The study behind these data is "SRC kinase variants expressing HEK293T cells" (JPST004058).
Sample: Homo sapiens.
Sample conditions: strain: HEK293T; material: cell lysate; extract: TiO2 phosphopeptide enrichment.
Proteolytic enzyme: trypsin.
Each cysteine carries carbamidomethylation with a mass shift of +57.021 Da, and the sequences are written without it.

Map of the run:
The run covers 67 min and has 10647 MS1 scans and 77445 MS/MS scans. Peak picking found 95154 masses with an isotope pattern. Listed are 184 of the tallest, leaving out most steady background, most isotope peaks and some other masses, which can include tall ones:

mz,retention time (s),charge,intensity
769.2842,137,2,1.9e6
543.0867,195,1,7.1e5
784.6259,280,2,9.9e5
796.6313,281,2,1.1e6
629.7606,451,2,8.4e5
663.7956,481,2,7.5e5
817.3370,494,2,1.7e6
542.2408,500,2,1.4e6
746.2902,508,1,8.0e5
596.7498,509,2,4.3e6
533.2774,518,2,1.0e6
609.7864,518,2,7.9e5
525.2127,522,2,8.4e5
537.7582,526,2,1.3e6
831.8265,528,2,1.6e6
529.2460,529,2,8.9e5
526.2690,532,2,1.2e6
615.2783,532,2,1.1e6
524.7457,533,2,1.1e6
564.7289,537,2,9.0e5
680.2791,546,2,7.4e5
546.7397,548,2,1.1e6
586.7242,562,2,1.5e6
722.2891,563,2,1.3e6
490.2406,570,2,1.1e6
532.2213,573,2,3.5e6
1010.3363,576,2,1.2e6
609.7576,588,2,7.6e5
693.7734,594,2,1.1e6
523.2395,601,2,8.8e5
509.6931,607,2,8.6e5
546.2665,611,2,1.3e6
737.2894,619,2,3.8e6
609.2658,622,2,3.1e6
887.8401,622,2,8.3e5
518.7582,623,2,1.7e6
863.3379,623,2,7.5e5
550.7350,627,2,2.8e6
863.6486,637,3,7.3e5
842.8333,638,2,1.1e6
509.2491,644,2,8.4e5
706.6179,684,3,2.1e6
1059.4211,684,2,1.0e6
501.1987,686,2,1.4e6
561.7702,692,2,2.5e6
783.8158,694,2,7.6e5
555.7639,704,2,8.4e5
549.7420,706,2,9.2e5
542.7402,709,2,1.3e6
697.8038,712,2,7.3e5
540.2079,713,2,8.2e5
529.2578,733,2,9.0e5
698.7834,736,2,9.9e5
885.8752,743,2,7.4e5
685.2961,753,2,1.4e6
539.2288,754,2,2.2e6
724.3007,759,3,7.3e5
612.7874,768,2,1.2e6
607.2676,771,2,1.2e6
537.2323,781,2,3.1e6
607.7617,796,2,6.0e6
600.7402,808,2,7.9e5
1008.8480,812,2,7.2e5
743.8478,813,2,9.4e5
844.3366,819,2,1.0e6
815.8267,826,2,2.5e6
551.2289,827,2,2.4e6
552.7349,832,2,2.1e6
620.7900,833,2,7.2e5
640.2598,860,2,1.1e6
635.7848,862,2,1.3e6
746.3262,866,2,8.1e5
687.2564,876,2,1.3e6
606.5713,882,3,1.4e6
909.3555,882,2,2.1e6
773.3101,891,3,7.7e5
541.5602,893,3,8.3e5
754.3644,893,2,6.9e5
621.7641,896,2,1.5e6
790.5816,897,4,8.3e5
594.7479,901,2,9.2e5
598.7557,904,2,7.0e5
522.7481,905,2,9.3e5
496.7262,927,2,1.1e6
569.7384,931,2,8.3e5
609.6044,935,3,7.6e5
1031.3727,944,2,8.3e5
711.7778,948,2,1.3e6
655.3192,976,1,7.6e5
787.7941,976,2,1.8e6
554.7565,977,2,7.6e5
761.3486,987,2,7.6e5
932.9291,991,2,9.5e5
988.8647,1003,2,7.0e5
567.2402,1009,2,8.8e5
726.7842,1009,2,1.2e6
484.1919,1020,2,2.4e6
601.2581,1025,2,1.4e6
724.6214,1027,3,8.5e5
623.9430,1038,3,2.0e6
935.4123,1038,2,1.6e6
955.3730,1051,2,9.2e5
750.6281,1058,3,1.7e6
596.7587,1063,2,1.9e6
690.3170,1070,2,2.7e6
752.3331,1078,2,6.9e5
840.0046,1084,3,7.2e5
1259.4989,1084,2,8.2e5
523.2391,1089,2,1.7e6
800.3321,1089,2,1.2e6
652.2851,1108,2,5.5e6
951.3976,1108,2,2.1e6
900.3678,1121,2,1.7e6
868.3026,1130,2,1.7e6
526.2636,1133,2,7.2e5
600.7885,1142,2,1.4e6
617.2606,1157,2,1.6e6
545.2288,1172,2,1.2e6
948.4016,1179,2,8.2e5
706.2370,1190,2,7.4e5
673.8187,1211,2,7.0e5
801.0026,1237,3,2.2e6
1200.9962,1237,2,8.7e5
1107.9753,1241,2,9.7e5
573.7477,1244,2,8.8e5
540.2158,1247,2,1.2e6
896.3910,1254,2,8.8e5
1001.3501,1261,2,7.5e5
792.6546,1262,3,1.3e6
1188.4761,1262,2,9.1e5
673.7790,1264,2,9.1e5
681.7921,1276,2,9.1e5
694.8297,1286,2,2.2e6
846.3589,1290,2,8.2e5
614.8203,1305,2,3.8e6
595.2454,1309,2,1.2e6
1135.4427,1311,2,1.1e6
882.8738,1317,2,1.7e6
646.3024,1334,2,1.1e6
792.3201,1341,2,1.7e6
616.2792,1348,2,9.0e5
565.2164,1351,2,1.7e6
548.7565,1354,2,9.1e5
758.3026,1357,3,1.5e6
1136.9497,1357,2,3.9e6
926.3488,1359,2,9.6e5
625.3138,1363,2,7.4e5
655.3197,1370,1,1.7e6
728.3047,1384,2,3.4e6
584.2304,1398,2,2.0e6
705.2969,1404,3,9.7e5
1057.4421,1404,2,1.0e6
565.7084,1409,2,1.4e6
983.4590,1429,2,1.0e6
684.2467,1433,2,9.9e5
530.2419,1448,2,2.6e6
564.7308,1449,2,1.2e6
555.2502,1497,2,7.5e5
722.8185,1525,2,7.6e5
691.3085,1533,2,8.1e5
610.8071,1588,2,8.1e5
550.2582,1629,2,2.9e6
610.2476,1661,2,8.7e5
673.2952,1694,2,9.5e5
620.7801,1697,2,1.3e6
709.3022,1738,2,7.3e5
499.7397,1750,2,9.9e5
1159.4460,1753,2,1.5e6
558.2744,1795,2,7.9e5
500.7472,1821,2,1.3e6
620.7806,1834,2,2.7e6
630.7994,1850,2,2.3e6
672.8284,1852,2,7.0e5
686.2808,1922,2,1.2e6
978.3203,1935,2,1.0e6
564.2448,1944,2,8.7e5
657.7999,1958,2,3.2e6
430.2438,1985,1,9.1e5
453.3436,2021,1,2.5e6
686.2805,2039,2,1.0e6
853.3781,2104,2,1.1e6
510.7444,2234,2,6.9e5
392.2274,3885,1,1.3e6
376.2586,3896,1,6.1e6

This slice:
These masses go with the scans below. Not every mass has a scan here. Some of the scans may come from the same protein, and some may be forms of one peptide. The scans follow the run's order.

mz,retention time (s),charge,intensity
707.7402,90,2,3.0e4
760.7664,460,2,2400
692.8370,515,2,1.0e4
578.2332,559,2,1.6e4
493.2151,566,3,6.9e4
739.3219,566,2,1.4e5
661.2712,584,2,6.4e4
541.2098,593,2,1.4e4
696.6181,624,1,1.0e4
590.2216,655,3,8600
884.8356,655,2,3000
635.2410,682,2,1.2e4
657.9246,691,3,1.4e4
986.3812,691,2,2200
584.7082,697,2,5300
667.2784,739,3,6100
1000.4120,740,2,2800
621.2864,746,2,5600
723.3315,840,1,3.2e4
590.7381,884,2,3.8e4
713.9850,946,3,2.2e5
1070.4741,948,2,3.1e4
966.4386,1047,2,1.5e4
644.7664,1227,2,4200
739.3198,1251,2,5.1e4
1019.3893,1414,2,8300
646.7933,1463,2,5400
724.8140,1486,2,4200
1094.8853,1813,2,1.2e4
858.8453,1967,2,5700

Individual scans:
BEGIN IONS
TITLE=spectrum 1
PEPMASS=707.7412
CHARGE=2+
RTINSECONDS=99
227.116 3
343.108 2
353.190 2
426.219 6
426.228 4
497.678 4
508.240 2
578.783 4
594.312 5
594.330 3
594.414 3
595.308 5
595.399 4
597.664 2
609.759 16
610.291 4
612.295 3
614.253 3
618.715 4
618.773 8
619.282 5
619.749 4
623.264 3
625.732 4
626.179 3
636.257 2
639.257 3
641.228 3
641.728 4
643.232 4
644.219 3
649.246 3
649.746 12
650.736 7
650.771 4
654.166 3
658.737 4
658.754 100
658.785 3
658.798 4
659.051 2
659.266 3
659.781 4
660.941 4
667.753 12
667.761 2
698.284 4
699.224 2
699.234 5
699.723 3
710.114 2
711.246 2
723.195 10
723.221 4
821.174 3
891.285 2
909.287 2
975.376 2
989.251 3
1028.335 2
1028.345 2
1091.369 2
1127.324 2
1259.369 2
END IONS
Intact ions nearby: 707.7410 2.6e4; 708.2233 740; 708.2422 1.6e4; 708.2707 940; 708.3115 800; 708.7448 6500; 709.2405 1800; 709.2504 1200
Best hit: S[Phospho]RSY[Phospho]S[Phospho]PAHNR - 50%; or S[Phospho]RS[Phospho]YS[Phospho]PAHNR - 10%; or SRS[Phospho]Y[Phospho]S[Phospho]PAHNR - 5%
Source protein: Thyroid hormone receptor-associated protein 3 (THRAP3, Q9Y2W1), if the peptide is right
Assignments (first sequence):
  426.219 y_3+
  594.312 y_5+
  654.166 b_4+
  658.754 parent-H3PO4++
  699.224 parent-NH3++
  699.723 parent-NH3++ 13C
  723.195 b_5-H3PO4+
  821.174 b_5+
  891.285 b_7-H3PO4+
  989.251 b_7+
  1028.335 b_8-H3PO4+
  1091.369 y_8+

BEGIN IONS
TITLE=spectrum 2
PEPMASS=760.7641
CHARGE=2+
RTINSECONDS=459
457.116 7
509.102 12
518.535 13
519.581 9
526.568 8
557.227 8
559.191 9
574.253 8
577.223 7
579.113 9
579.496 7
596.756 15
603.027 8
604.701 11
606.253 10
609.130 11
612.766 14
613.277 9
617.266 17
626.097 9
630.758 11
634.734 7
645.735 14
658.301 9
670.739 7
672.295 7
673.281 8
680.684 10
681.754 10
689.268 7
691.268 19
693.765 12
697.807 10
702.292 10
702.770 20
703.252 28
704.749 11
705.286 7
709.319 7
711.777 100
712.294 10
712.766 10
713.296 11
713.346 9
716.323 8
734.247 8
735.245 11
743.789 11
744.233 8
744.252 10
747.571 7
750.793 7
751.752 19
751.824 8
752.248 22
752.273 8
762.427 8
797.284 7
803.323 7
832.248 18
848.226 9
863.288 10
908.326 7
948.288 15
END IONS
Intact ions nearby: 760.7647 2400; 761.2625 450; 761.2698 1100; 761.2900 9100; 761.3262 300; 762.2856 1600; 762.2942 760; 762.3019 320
Best hit: DDY[Phospho]SRDDY[Phospho]RR - 70%; or DDYS[Phospho]RDDY[Phospho]RR - 20%
Source protein: Eukaryotic translation initiation factor 4B (EIF4B, P23588)
Assignments (first sequence):
  557.227 y_3-NH3+
  574.253 y_3+
  645.735 y_8++
  689.268 y_4+
  703.252 y_9++
  711.777 parent-H3PO4++
  751.752 parent-H2O++
  752.248 parent-NH3++
  832.248 b_6+

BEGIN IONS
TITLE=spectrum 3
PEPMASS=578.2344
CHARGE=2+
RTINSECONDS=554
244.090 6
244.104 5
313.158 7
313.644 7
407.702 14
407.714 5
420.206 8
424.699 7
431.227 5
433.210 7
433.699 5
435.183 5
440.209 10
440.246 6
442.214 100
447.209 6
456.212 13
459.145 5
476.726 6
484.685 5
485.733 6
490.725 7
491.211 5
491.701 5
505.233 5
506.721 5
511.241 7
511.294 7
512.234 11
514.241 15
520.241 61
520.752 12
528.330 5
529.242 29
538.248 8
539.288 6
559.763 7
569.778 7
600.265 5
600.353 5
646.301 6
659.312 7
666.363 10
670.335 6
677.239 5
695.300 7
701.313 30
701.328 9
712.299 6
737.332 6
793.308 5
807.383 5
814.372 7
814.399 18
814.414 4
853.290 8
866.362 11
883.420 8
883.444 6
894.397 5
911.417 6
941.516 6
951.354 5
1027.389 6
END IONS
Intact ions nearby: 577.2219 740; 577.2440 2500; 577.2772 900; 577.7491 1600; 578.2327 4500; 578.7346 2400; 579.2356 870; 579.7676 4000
Best hit: SSS[Phospho]LTCHQR - 98%
Source protein: Zinc finger protein 668 (ZNF668, Q96K58)
Assignments:
  244.090 b_3-H3PO4+
  407.702 y_6++
  442.214 y_7-H3PO4++
  485.733 y_8-H3PO4++
  529.242 parent-H3PO4++
  600.265 y_4+
  701.313 y_5+
  814.399 y_6+
  853.290 b_7+
  883.420 y_7-H3PO4+

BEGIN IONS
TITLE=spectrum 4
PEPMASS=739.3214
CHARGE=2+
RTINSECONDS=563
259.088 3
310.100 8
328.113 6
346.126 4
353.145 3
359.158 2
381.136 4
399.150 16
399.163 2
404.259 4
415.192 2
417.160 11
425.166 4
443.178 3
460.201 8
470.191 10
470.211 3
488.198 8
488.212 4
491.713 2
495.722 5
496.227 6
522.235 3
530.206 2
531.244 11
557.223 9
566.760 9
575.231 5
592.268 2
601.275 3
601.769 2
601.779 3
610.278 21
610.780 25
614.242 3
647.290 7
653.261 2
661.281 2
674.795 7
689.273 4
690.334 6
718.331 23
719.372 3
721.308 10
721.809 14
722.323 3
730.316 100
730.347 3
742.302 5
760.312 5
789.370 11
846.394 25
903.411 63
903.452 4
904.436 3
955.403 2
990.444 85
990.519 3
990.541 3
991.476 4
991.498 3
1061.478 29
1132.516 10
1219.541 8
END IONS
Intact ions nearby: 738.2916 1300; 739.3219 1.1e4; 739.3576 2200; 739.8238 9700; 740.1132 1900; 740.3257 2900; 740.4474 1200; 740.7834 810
Best hit: EESAASGGAAY[Phospho]TKR - 99%
Source protein: Thyroid hormone receptor-associated protein 3 (THRAP3, Q9Y2W1)
Assignments:
  259.088 b_2+
  328.113 b_3-H2O+
  346.126 b_3+
  359.158 int ESAA
  399.150 b_4-H2O+
  404.259 y_3+
  415.192 y_7-NH3++
  417.160 b_4+
  460.201 a_5+
  470.191 b_5-H2O+
  488.198 b_5+
  495.722 y_9++
  496.227 y_9++ 13C
  522.235 y_10-H2O++
  531.244 y_10++
  557.223 b_6-H2O+
  566.760 y_11++
  575.231 b_6+
  601.275 y_12-H2O++
  601.769 y_12-NH3++
  601.779 y_12-H2O++ 13C
  610.278 y_12++
  610.780 y_12++ 13C
  614.242 b_7-H2O+
  647.290 y_4+
  661.281 a_8+
  674.795 y_13++
  689.273 b_8+
  690.334 parent-H3PO4++
  718.331 y_5+
  730.316 parent-H2O++
  742.302 b_9-H2O+
  760.312 b_9+
  789.370 y_6+
  846.394 y_7+
  903.411 y_8+
  990.444 y_9+
  1061.478 y_10+
  1132.516 y_11+
  1219.541 y_12+

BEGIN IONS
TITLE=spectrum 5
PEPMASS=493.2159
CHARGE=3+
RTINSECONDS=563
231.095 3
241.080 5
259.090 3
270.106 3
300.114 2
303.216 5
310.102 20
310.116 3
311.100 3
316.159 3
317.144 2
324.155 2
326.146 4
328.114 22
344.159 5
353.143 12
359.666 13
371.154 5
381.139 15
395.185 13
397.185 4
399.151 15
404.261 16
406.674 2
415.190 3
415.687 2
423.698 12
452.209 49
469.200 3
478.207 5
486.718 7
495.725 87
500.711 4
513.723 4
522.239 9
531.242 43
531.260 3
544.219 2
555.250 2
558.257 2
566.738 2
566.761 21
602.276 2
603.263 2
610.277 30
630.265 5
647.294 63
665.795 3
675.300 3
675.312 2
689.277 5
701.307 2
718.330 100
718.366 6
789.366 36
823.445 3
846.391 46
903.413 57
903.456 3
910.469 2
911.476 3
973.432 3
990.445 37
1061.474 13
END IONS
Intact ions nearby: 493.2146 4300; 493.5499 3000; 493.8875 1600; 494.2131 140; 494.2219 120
The same neutral mass as scan 4, in a different charge state and at about the same time. Recurring here: that scan's y_7+, y_8+, y_9+, y_9++, y_10+, y_10++, y_11++ and y_12++.
Best hit: EESAASGGAAY[Phospho]TKR - 99%
Source protein: Thyroid hormone receptor-associated protein 3 (THRAP3, Q9Y2W1)
Assignments:
  231.095 a_2+
  241.080 b_2-H2O+
  259.090 b_2+
  303.216 y_2+
  317.144 int SAAS
  324.155 y_4++
  328.114 b_3-H2O+
  359.666 y_5++
  395.185 y_6++
  399.151 b_4-H2O+
  404.261 y_3+
  415.190 y_7-NH3++
  423.698 y_7++
  452.209 y_8++
  486.718 y_9-H2O++
  495.725 y_9++
  522.239 y_10-H2O++
  531.242 y_10++
  544.219 int AY[Phospho]TK
  558.257 y_11-NH3++
  566.761 y_11++
  610.277 y_12++
  630.265 y_4-NH3+
  647.294 y_4+
  665.795 y_13-H2O++
  689.277 b_8+
  701.307 y_5-NH3+
  718.330 y_5+
  789.366 y_6+
  846.391 y_7+
  903.413 y_8+
  973.432 y_9-NH3+
  990.445 y_9+
  1061.474 y_10+

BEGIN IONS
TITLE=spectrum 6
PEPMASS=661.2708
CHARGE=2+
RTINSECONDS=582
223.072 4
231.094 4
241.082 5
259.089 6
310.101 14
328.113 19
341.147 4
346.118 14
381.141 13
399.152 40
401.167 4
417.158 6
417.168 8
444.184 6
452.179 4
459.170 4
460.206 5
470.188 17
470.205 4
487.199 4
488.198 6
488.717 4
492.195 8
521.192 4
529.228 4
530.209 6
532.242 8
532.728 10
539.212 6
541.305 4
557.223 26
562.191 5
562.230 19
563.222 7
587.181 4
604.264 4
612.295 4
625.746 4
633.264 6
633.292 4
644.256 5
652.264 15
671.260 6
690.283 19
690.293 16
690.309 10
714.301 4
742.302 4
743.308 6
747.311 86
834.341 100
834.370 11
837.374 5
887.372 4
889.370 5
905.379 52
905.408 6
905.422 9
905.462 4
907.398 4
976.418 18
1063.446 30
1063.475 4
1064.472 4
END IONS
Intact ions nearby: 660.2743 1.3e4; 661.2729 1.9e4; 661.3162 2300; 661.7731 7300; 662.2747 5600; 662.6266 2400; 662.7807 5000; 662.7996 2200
Compared with scan 5, the neutral mass is about 156.10 Da lighter. Shared peaks include that scan's b_2+. Shifted by that mass: scan 5's y_5+ to 562.230 (y_4+ here), y_6+ to 633.264 (y_5+ here), y_7+ to 690.283 (y_6+ here), y_8+ to 747.311 (y_7+ here), y_9+ to 834.341 (y_8+ here).
Best hit: EESAASGGAAY[Phospho]TK - 99%
Source protein: Thyroid hormone receptor-associated protein 3 (THRAP3, Q9Y2W1)
Assignments:
  231.094 a_2+
  241.082 b_2-H2O+
  259.089 b_2+
  328.113 b_3-H2O+
  346.118 b_3+
  399.152 b_4-H2O+
  417.158 b_4+
  444.184 y_9-H2O++
  460.206 a_5+
  470.188 b_5-H2O+
  488.198 b_5+
  488.717 y_10++
  557.223 b_6-H2O+
  562.230 y_4+
  633.264 y_5+
  652.264 parent-H2O++
  671.260 b_8-H2O+
  690.283 y_6+
  742.302 b_9-H2O+
  747.311 y_7+
  834.341 y_8+
  887.372 y_9-H2O+
  905.379 y_9+
  976.418 y_10+
  1063.446 y_11+

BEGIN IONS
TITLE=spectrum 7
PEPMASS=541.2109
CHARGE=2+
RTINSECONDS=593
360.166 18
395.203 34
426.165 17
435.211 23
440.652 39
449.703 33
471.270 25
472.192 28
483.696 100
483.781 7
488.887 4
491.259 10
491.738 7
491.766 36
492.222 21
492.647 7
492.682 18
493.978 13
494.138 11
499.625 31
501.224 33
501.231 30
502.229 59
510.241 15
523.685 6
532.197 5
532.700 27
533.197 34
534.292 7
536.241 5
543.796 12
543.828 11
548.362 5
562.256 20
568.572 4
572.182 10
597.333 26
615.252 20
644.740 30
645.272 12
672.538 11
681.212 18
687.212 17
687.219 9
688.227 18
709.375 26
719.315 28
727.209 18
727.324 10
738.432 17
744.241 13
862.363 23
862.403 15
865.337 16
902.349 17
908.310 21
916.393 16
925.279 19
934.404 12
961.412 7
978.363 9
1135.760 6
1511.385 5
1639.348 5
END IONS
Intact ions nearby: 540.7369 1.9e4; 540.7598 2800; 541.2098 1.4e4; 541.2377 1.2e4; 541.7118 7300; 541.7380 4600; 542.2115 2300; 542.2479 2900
Best hit: DGY[Phospho]RDGYR - 55%
Source protein: Eukaryotic translation initiation factor 4B (EIF4B, P23588), if the peptide is right
Assignments:
  395.203 y_3+
  483.696 y_7++
  492.222 parent-H3PO4++
  532.197 parent-H2O++
  532.700 parent-NH3++
  533.197 parent-NH3++ 13C
  572.182 b_4+
  687.212 b_5+
  727.209 b_6-NH3+
  744.241 b_6+

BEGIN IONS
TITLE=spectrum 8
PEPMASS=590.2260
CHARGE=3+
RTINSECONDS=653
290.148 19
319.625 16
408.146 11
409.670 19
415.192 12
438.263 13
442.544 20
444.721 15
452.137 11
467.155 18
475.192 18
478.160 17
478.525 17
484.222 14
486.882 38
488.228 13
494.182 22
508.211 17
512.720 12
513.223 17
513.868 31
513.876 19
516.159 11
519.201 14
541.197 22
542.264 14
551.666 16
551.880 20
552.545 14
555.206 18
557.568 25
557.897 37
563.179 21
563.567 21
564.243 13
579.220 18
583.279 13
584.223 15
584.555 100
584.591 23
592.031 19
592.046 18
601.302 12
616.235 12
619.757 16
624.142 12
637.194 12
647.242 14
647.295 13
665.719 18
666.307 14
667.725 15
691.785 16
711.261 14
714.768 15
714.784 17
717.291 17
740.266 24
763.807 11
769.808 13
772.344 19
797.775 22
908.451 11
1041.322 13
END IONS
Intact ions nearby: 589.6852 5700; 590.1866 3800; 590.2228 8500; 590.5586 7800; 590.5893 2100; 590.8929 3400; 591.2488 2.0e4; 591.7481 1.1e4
Best hit: DDDY[Phospho]RGGGDRYEDR - 85%
Source protein: Eukaryotic translation initiation factor 4B (EIF4B, P23588)
Assignments:
  290.148 y_2+
  484.222 y_8++
  512.720 y_9++
  516.159 b_9++
  551.880 y_13+++
  557.568 parent-H3PO4+++
  557.897 parent-H3PO4+++ 13C
  564.243 y_4-H2O+
  584.223 parent-H2O+++
  584.555 parent-NH3+++
  740.266 b_12++
  769.808 y_12++
  797.775 b_13++

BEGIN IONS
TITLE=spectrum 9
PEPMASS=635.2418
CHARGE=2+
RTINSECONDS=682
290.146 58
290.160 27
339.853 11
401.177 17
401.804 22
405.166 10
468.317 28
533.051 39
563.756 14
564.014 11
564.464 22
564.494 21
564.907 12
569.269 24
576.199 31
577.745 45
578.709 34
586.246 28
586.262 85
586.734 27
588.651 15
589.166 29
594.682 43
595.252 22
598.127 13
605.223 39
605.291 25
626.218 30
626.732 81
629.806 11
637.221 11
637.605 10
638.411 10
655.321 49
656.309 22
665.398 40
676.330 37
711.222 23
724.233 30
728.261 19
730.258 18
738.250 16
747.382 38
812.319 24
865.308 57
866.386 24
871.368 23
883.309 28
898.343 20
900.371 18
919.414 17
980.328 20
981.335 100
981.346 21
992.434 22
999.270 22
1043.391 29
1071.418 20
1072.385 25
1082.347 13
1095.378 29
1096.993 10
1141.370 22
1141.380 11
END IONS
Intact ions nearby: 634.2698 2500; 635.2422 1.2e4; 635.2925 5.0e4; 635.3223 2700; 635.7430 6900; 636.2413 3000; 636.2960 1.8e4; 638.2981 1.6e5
Best hit: KY[Phospho]Y[Phospho]LHDDR - 99%
Source protein: Thyroid hormone receptor-associated protein 3 (THRAP3, Q9Y2W1)
Assignments:
  290.146 y_2+
  405.166 y_3+
  586.246 parent-H3PO4++
  598.127 b_3-NH3+
  626.732 parent-NH3++
  655.321 y_5+
  711.222 b_4-NH3+
  865.308 b_5+
  898.343 y_6+
  980.328 b_6+
  1095.378 b_7+
  1141.380 y_7+

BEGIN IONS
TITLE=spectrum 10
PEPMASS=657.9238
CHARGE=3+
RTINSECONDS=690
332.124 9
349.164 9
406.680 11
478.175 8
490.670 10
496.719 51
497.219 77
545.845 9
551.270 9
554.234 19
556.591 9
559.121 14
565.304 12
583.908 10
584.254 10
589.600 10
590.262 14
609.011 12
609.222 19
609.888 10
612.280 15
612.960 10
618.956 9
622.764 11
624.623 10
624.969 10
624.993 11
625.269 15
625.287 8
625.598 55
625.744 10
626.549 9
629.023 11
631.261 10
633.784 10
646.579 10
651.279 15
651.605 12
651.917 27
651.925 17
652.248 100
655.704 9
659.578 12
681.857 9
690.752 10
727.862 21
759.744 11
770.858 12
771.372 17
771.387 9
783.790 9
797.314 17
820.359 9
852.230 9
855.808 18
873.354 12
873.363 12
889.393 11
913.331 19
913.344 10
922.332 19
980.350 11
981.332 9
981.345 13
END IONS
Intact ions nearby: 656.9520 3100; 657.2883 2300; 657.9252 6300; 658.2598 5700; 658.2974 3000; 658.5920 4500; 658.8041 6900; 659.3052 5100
Best hit: KY[Phospho]Y[Phospho]LHDDREGEGSDK - 99%
Source protein: Thyroid hormone receptor-associated protein 3 (THRAP3, Q9Y2W1)
Assignments:
  490.670 b_6++
  496.719 y_9++
  554.234 y_10++
  622.764 y_11++
  625.269 parent-H3PO4+++
  651.917 parent-H2O+++
  652.248 parent-NH3+++
  690.752 b_9++
  783.790 b_11++
  855.808 b_13++
  913.331 b_14++
  922.332 y_14++

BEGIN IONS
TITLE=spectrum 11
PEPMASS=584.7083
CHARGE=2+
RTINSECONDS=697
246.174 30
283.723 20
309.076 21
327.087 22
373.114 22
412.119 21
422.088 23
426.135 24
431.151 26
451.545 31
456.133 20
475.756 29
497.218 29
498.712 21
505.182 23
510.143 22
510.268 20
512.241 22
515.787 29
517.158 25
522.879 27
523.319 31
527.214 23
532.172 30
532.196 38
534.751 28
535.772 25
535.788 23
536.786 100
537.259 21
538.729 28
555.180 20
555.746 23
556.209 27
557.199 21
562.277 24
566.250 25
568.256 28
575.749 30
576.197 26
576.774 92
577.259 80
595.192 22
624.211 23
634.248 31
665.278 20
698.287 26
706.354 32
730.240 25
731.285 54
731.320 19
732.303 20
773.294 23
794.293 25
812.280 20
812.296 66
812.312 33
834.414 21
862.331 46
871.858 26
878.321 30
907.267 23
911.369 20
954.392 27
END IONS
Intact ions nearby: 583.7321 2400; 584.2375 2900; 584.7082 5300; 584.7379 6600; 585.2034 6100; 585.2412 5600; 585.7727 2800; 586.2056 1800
Best hit: LY[Phospho]CETCDK - 90%
Source protein: Transcription intermediary factor 1-alpha (TRIM24, O15164)
Assignments:
  517.158 b_3+
  576.197 parent-NH3++
  634.248 y_5-H2O+
  794.293 y_6-H2O+
  812.296 y_6+
  907.267 b_6+

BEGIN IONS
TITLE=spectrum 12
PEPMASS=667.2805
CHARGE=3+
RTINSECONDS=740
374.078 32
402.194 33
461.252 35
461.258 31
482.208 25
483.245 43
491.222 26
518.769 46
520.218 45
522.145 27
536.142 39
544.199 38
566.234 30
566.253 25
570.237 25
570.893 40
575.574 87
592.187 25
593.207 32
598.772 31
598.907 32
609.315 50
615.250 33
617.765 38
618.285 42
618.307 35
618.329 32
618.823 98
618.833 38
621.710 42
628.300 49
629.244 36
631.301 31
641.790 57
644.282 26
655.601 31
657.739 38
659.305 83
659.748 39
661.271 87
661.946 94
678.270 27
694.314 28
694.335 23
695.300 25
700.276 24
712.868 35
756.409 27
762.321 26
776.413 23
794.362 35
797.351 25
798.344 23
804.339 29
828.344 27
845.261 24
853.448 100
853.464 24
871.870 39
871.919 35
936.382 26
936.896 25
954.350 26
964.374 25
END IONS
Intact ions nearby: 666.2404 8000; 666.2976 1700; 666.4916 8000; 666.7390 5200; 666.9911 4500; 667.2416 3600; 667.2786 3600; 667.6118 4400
Best hit: QESDEESRPQNANY[Phospho]PR - 90%
Source protein: Transcription intermediary factor 1-alpha (TRIM24, O15164)
Assignments:
  520.218 y_8++
  629.244 y_4+
  641.790 y_10++
  661.271 parent-H2O+++
  700.276 y_5+
  762.321 y_12-NH3++
  828.344 y_13++
  871.870 y_14++
  936.382 y_15++

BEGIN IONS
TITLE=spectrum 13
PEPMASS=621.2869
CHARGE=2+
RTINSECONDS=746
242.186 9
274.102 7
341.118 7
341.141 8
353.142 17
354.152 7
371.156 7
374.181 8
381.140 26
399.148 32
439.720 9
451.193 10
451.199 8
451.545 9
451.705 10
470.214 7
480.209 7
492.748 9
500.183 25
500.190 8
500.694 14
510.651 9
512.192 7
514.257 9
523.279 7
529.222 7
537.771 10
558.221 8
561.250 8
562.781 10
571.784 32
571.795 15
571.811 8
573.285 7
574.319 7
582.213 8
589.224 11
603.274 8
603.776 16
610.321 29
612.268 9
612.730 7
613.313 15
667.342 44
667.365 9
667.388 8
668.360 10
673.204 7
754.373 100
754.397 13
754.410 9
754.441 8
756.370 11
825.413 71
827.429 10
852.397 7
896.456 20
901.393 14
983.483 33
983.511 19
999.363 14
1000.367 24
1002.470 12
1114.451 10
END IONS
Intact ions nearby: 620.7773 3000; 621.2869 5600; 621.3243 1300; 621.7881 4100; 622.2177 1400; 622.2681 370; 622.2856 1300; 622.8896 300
Compared with scan 6, this peptide measures about 79.97 Da lighter. Moved by the same mass: that scan's y_6+ to 610.321, y_7+ to 667.342, y_8+ to 754.373, y_9+ to 825.413, y_10+ to 896.456.
Best hit: EESAASGGAAYTK - 99%
Source protein: Thyroid hormone receptor-associated protein 3 (THRAP3, Q9Y2W1)
Assignments:
  399.148 b_4-H2O+
  439.720 y_10-H2O++
  610.321 y_6+
  667.342 y_7+
  754.373 y_8+
  825.413 y_9+
  896.456 y_10+
  983.483 y_11+

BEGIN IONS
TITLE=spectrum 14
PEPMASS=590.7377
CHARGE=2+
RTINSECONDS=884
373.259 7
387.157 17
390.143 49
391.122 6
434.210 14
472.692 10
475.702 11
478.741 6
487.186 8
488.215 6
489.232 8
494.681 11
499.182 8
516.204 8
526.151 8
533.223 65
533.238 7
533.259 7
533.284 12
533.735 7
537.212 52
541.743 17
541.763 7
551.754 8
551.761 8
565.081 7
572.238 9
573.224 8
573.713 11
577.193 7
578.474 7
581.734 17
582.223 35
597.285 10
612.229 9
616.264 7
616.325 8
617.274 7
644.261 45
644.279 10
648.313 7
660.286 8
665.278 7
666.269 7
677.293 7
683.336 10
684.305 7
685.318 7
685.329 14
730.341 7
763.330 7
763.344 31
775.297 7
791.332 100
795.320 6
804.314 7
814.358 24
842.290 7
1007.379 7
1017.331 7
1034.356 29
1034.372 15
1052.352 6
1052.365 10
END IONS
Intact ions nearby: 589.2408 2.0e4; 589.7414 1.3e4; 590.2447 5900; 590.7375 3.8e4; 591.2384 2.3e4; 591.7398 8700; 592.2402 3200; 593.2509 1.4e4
Best hit: DDREQFY[Phospho]K - 99%
Source protein: Ubiquitin-conjugating enzyme E2 G2 (UBE2G2, P60604)
Assignments:
  387.157 b_3+
  390.143 y_2+
  475.702 y_6++
  499.182 b_4-NH3+
  516.204 b_4+
  533.223 y_7++
  537.212 y_3+
  541.743 parent-H3PO4++
  581.734 parent-H2O++
  582.223 parent-NH3++
  616.264 a_5+
  644.261 b_5+
  665.278 y_4+
  791.332 b_6+
  1017.331 b_7-NH3+
  1034.356 b_7+

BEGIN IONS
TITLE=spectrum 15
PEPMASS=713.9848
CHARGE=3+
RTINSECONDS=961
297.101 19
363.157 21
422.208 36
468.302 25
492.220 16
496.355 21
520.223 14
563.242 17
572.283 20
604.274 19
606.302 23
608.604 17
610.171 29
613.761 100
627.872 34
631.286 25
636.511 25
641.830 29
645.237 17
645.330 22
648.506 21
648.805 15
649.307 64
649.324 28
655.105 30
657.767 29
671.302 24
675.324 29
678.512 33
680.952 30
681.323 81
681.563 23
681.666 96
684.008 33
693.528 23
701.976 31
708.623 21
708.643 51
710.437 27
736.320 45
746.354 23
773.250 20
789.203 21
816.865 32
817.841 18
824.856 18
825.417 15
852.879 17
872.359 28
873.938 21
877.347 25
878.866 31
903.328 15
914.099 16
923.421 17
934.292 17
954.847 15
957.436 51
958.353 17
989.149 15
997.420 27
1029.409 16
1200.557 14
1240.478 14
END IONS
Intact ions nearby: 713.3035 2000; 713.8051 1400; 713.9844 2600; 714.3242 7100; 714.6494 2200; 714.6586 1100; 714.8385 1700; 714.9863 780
Best hit: KS[Phospho]PVGKS[Phospho]PPSTGSTYGSSQK - 95%
Source protein: Thyroid hormone receptor-associated protein 3 (THRAP3, Q9Y2W1)
Assignments:
  422.208 b_8-H3PO4++
  492.220 b_4+
  563.242 b_10++
  613.761 b_11++
  648.805 y_13++
  681.323 parent-H3PO4+++
  736.320 b_14++
  746.354 b_7-H3PO4+
  817.841 b_15++
  824.856 y_16++
  825.417 y_17-H3PO4++
  873.938 y_18-H3PO4++
  957.436 y_19-H3PO4++
  997.420 b_19++

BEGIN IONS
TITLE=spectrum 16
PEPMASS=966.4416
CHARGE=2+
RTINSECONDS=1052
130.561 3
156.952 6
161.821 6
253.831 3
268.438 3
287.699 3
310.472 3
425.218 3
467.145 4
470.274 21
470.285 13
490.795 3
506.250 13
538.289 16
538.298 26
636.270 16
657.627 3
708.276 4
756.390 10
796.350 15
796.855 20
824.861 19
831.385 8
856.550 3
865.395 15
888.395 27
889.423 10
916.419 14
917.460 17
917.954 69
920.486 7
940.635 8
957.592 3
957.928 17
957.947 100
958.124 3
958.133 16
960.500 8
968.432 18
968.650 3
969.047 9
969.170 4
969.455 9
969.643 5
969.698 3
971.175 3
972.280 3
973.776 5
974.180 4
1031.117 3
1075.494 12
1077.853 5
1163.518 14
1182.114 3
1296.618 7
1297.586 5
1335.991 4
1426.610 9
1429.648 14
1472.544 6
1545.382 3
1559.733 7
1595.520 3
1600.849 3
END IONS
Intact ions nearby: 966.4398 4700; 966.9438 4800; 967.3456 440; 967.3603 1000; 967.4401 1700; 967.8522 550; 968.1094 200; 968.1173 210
Best hit: SPVGKS[Phospho]PPSTGSTYGSSQK - 85%
Source protein: Thyroid hormone receptor-associated protein 3 (THRAP3, Q9Y2W1)
Assignments:
  506.250 y_5+
  538.298 b_6-H3PO4+
  636.270 b_6+
  796.350 y_15++
  796.855 y_15++ 13C
  824.861 y_16++
  865.395 y_17-H2O++
  917.460 parent-H3PO4++
  920.486 b_10-H3PO4+
  957.928 parent-NH3++
  1075.494 b_11+
  1296.618 y_13+
  1426.610 b_14+
  1559.733 b_17-H3PO4+

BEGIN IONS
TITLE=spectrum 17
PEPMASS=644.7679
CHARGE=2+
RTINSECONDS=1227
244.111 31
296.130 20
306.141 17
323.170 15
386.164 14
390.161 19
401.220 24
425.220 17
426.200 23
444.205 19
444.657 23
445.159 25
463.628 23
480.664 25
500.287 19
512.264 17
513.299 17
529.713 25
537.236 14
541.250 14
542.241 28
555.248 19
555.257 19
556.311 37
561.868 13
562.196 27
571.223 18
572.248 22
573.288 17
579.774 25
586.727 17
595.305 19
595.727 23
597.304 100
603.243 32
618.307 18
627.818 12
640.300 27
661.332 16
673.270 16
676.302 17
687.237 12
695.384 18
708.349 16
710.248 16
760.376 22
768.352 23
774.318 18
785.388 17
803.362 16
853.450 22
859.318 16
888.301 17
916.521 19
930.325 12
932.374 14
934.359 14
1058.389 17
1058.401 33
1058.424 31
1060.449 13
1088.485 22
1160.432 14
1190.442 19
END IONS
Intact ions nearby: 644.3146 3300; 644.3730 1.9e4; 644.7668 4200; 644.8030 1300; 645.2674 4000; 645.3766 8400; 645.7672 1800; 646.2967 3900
Best hit: VMGLSNY[Phospho]HCK - 90%
Source protein: Deubiquitinating protein VCPIP1 (VCPIP1, Q96JH7)
Assignments:
  401.220 b_4+
  444.205 y_3+
  444.657 y_6++
  445.159 y_6++ 13C
  529.713 y_8++
  586.727 y_9-NH3++
  687.237 y_4+
  888.301 y_6+
  1058.401 y_8+

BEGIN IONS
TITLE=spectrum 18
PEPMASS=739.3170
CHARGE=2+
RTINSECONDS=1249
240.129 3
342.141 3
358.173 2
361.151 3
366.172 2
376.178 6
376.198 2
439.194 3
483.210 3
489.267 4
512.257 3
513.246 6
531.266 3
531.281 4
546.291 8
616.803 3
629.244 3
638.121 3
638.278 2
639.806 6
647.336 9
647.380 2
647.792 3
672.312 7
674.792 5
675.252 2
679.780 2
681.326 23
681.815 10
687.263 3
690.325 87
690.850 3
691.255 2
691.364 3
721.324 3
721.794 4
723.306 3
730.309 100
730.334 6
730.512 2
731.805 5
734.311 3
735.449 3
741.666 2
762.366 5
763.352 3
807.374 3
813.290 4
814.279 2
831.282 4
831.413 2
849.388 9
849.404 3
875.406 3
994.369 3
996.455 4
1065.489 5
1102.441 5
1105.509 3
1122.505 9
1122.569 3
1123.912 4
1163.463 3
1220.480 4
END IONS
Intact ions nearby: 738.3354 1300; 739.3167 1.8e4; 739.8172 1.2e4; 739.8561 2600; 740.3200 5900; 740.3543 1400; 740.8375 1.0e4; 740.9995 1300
Best hit: EKGS[Phospho]FSDTGLGDGK - 98%
Source protein: Thyroid hormone receptor-associated protein 3 (THRAP3, Q9Y2W1)
Assignments:
  358.173 y_4-H2O+
  376.178 y_4+
  489.267 y_5+
  531.266 b_5-H3PO4+
  546.291 y_6+
  629.244 b_5+
  647.336 y_7+
  674.792 y_13++
  690.325 parent-H3PO4++
  730.309 parent-H2O++
  762.366 y_8+
  813.290 b_7-H2O+
  814.279 b_7-NH3+
  831.282 b_7+
  849.388 y_9+
  996.455 y_10+
  1065.489 y_11-H3PO4+
  1102.441 b_10+
  1122.505 y_12-H3PO4+
  1163.463 y_11+
  1220.480 y_12+

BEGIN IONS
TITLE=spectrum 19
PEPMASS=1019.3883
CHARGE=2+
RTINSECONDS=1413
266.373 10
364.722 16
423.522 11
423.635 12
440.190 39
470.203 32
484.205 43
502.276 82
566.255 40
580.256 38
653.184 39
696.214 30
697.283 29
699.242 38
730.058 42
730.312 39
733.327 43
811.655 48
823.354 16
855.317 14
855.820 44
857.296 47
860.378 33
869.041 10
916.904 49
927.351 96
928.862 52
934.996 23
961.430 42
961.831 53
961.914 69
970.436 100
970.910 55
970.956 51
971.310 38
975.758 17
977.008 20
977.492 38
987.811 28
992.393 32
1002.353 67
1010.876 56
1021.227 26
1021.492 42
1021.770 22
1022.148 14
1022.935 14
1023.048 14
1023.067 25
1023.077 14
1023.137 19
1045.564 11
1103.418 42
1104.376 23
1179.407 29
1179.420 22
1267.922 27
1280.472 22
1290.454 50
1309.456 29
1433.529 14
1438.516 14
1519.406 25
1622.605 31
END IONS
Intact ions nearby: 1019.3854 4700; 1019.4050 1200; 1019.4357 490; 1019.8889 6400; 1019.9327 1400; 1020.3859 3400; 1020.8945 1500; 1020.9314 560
Best hit: SPGSSWQEY[Phospho]GPSDTCGSR - 90%
Source protein: Protein PRRC2B (PRRC2B, Q5JSZ5)
Assignments:
  580.256 y_5+
  730.312 b_7+
  855.317 y_14++
  927.351 y_16++
  1010.876 parent-NH3++
  1179.407 y_10+
  1290.454 y_11-H2O+
  1622.605 y_13+

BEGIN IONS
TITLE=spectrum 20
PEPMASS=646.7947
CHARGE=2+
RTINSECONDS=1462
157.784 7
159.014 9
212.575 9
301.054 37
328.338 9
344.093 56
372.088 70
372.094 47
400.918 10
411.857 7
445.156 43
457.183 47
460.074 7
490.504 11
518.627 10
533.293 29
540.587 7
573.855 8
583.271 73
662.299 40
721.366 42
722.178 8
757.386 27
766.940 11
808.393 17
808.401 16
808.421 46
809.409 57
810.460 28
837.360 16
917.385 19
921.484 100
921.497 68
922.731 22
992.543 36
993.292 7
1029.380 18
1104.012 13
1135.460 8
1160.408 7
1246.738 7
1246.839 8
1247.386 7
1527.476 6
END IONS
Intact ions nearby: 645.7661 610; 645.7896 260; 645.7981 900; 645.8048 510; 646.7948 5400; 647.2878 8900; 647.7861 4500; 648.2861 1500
Best hit: Y[Phospho]GAISTSSLGEK - 90%
Source protein: Protein bicaudal C homolog 1 (BICC1, Q9H694)
Assignments:
  301.054 b_2+
  372.094 b_3+
  533.293 y_5+
  721.366 y_7+
  808.401 y_8+
  921.484 y_9+
  992.543 y_10+

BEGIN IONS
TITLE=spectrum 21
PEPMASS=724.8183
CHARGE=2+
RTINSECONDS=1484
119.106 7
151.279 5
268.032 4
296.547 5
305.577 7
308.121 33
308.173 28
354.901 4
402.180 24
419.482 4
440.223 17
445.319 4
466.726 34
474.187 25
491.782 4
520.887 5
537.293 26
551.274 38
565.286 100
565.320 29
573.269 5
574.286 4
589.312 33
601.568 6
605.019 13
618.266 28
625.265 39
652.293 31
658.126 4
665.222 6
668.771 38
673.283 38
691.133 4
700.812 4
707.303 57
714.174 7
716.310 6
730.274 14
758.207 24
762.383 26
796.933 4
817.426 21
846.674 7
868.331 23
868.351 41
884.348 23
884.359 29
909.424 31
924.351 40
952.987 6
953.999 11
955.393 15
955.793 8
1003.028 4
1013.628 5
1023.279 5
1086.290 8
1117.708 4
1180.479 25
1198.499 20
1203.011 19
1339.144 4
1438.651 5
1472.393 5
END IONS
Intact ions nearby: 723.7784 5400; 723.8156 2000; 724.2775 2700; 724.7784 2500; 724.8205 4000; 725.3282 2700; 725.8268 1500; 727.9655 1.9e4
Best hit: LHGWAPGPDY[Phospho]QK - 90%
Source protein: Protein PRRC2B (PRRC2B, Q5JSZ5)
Assignments:
  308.173 b_3+
  537.293 a_5+
  565.286 b_5+
  716.310 parent-NH3++
  730.274 y_5+
  884.359 y_7+
  955.393 y_8+
  1180.479 y_10-H2O+
  1198.499 y_10+

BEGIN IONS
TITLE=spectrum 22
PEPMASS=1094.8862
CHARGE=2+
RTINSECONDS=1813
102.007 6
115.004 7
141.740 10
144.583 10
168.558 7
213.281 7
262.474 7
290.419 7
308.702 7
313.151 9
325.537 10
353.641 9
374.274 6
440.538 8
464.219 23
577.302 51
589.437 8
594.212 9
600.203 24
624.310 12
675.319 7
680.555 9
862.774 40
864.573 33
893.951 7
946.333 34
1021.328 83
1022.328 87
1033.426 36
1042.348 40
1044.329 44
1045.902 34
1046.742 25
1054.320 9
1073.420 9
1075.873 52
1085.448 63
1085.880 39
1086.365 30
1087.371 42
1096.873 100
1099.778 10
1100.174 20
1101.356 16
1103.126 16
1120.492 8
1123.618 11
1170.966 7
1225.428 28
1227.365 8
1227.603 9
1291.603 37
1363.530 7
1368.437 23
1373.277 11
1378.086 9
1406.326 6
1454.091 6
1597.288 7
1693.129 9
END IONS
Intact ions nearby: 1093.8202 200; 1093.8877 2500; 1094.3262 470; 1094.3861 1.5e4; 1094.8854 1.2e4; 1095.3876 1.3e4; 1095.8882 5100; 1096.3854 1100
Best hit: no confident match

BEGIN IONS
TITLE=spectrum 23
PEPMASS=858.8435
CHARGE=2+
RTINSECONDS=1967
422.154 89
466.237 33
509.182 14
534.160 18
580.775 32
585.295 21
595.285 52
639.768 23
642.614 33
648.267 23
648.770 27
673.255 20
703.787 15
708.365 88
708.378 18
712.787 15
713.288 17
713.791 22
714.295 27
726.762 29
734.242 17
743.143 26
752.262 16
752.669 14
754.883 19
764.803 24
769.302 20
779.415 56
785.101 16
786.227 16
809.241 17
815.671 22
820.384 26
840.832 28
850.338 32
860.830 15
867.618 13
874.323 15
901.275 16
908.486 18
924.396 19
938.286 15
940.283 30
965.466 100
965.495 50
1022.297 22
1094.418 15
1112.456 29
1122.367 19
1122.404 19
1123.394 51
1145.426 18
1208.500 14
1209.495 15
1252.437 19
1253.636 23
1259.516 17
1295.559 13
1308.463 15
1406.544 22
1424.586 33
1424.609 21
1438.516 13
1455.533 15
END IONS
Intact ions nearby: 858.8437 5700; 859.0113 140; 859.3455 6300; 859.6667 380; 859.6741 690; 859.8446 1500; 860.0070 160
Best hit: YEESY[Phospho]GEALEGFSR - 99%
Source protein: Tetratricopeptide repeat protein 5 (TTC5, Q8N0Z6)
Assignments:
  422.154 b_3+
  466.237 y_4+
  509.182 b_4+
  595.285 y_5+
  648.267 y_11++
  648.770 y_11++ 13C
  703.787 y_12-H2O++
  708.365 y_6+
  712.787 y_12++
  713.288 y_12++ 13C
  713.791 y_12++ 13C2
  714.295 y_12++ 13C3
  779.415 y_7+
  809.241 b_6+
  850.338 parent-NH3++
  938.286 b_7+
  965.466 y_9+
  1122.404 b_9+
  1208.500 y_10+
  1209.495 y_10+ 13C
  1308.463 b_11+
  1406.544 y_12-H2O+
  1424.586 y_12+
  1455.533 b_12+

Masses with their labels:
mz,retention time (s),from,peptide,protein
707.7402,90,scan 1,S[Phospho]RSY[Phospho]S[Phospho]PAHNR (only a guess),"THRAP3, if the peptide is right"
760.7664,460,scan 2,DDY[Phospho]SRDDY[Phospho]RR (site uncertain),EIF4B
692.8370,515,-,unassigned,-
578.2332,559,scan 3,SSS[Phospho]LTCHQR,ZNF668
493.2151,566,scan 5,EESAASGGAAY[Phospho]TKR,THRAP3
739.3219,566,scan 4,EESAASGGAAY[Phospho]TKR,THRAP3
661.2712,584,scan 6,EESAASGGAAY[Phospho]TK,THRAP3
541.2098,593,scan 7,DGY[Phospho]RDGYR (uncertain),"EIF4B, if the peptide is right"
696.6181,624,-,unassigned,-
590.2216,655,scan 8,DDDY[Phospho]RGGGDRYEDR,EIF4B
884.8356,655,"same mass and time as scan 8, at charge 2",DDDY[Phospho]RGGGDRYEDR,EIF4B
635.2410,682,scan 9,KY[Phospho]Y[Phospho]LHDDR,THRAP3
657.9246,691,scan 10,KY[Phospho]Y[Phospho]LHDDREGEGSDK,THRAP3
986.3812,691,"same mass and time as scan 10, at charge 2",KY[Phospho]Y[Phospho]LHDDREGEGSDK,THRAP3
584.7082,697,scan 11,LY[Phospho]CETCDK,TRIM24
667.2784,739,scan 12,QESDEESRPQNANY[Phospho]PR,TRIM24
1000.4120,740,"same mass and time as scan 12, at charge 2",QESDEESRPQNANY[Phospho]PR,TRIM24
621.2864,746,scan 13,EESAASGGAAYTK,THRAP3
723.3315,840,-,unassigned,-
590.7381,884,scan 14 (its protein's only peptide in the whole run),DDREQFY[Phospho]K,UBE2G2 (rests on one peptide)
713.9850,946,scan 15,KS[Phospho]PVGKS[Phospho]PPSTGSTYGSSQK,THRAP3
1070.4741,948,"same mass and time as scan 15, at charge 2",KS[Phospho]PVGKS[Phospho]PPSTGSTYGSSQK,THRAP3
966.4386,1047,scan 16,SPVGKS[Phospho]PPSTGSTYGSSQK,THRAP3
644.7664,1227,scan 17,VMGLSNY[Phospho]HCK,VCPIP1
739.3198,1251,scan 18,EKGS[Phospho]FSDTGLGDGK,THRAP3
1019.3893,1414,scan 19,SPGSSWQEY[Phospho]GPSDTCGSR,PRRC2B
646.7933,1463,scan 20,Y[Phospho]GAISTSSLGEK,BICC1
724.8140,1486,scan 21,LHGWAPGPDY[Phospho]QK,PRRC2B
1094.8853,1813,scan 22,unassigned,-
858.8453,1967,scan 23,YEESY[Phospho]GEALEGFSR,TTC5

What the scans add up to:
- Scans 2 and 8: 2 peptides of Eukaryotic translation initiation factor 4B (EIF4B, P23588). These scans cover residues 288-301 and 314-323 of its 611 residues. Scan 7 may belong here too.
- Scans 4, 5, 6, 9, 10, 13, 15, 16 and 18: 7 peptides of Thyroid hormone receptor-associated protein 3 (THRAP3, Q9Y2W1). These scans cover residues 314-347, 374-387 and 879-893 of its 955 residues. Scan 1 may belong here too.
- Scans 11 and 12: 2 peptides of Transcription intermediary factor 1-alpha (TRIM24, O15164). These scans cover residues 233-240 and 742-757 of its 1050 residues.
- Scans 19 and 21: 2 peptides of Protein PRRC2B (PRRC2B, Q5JSZ5). These scans cover residues 458-469 and 1231-1248 of its 2229 residues.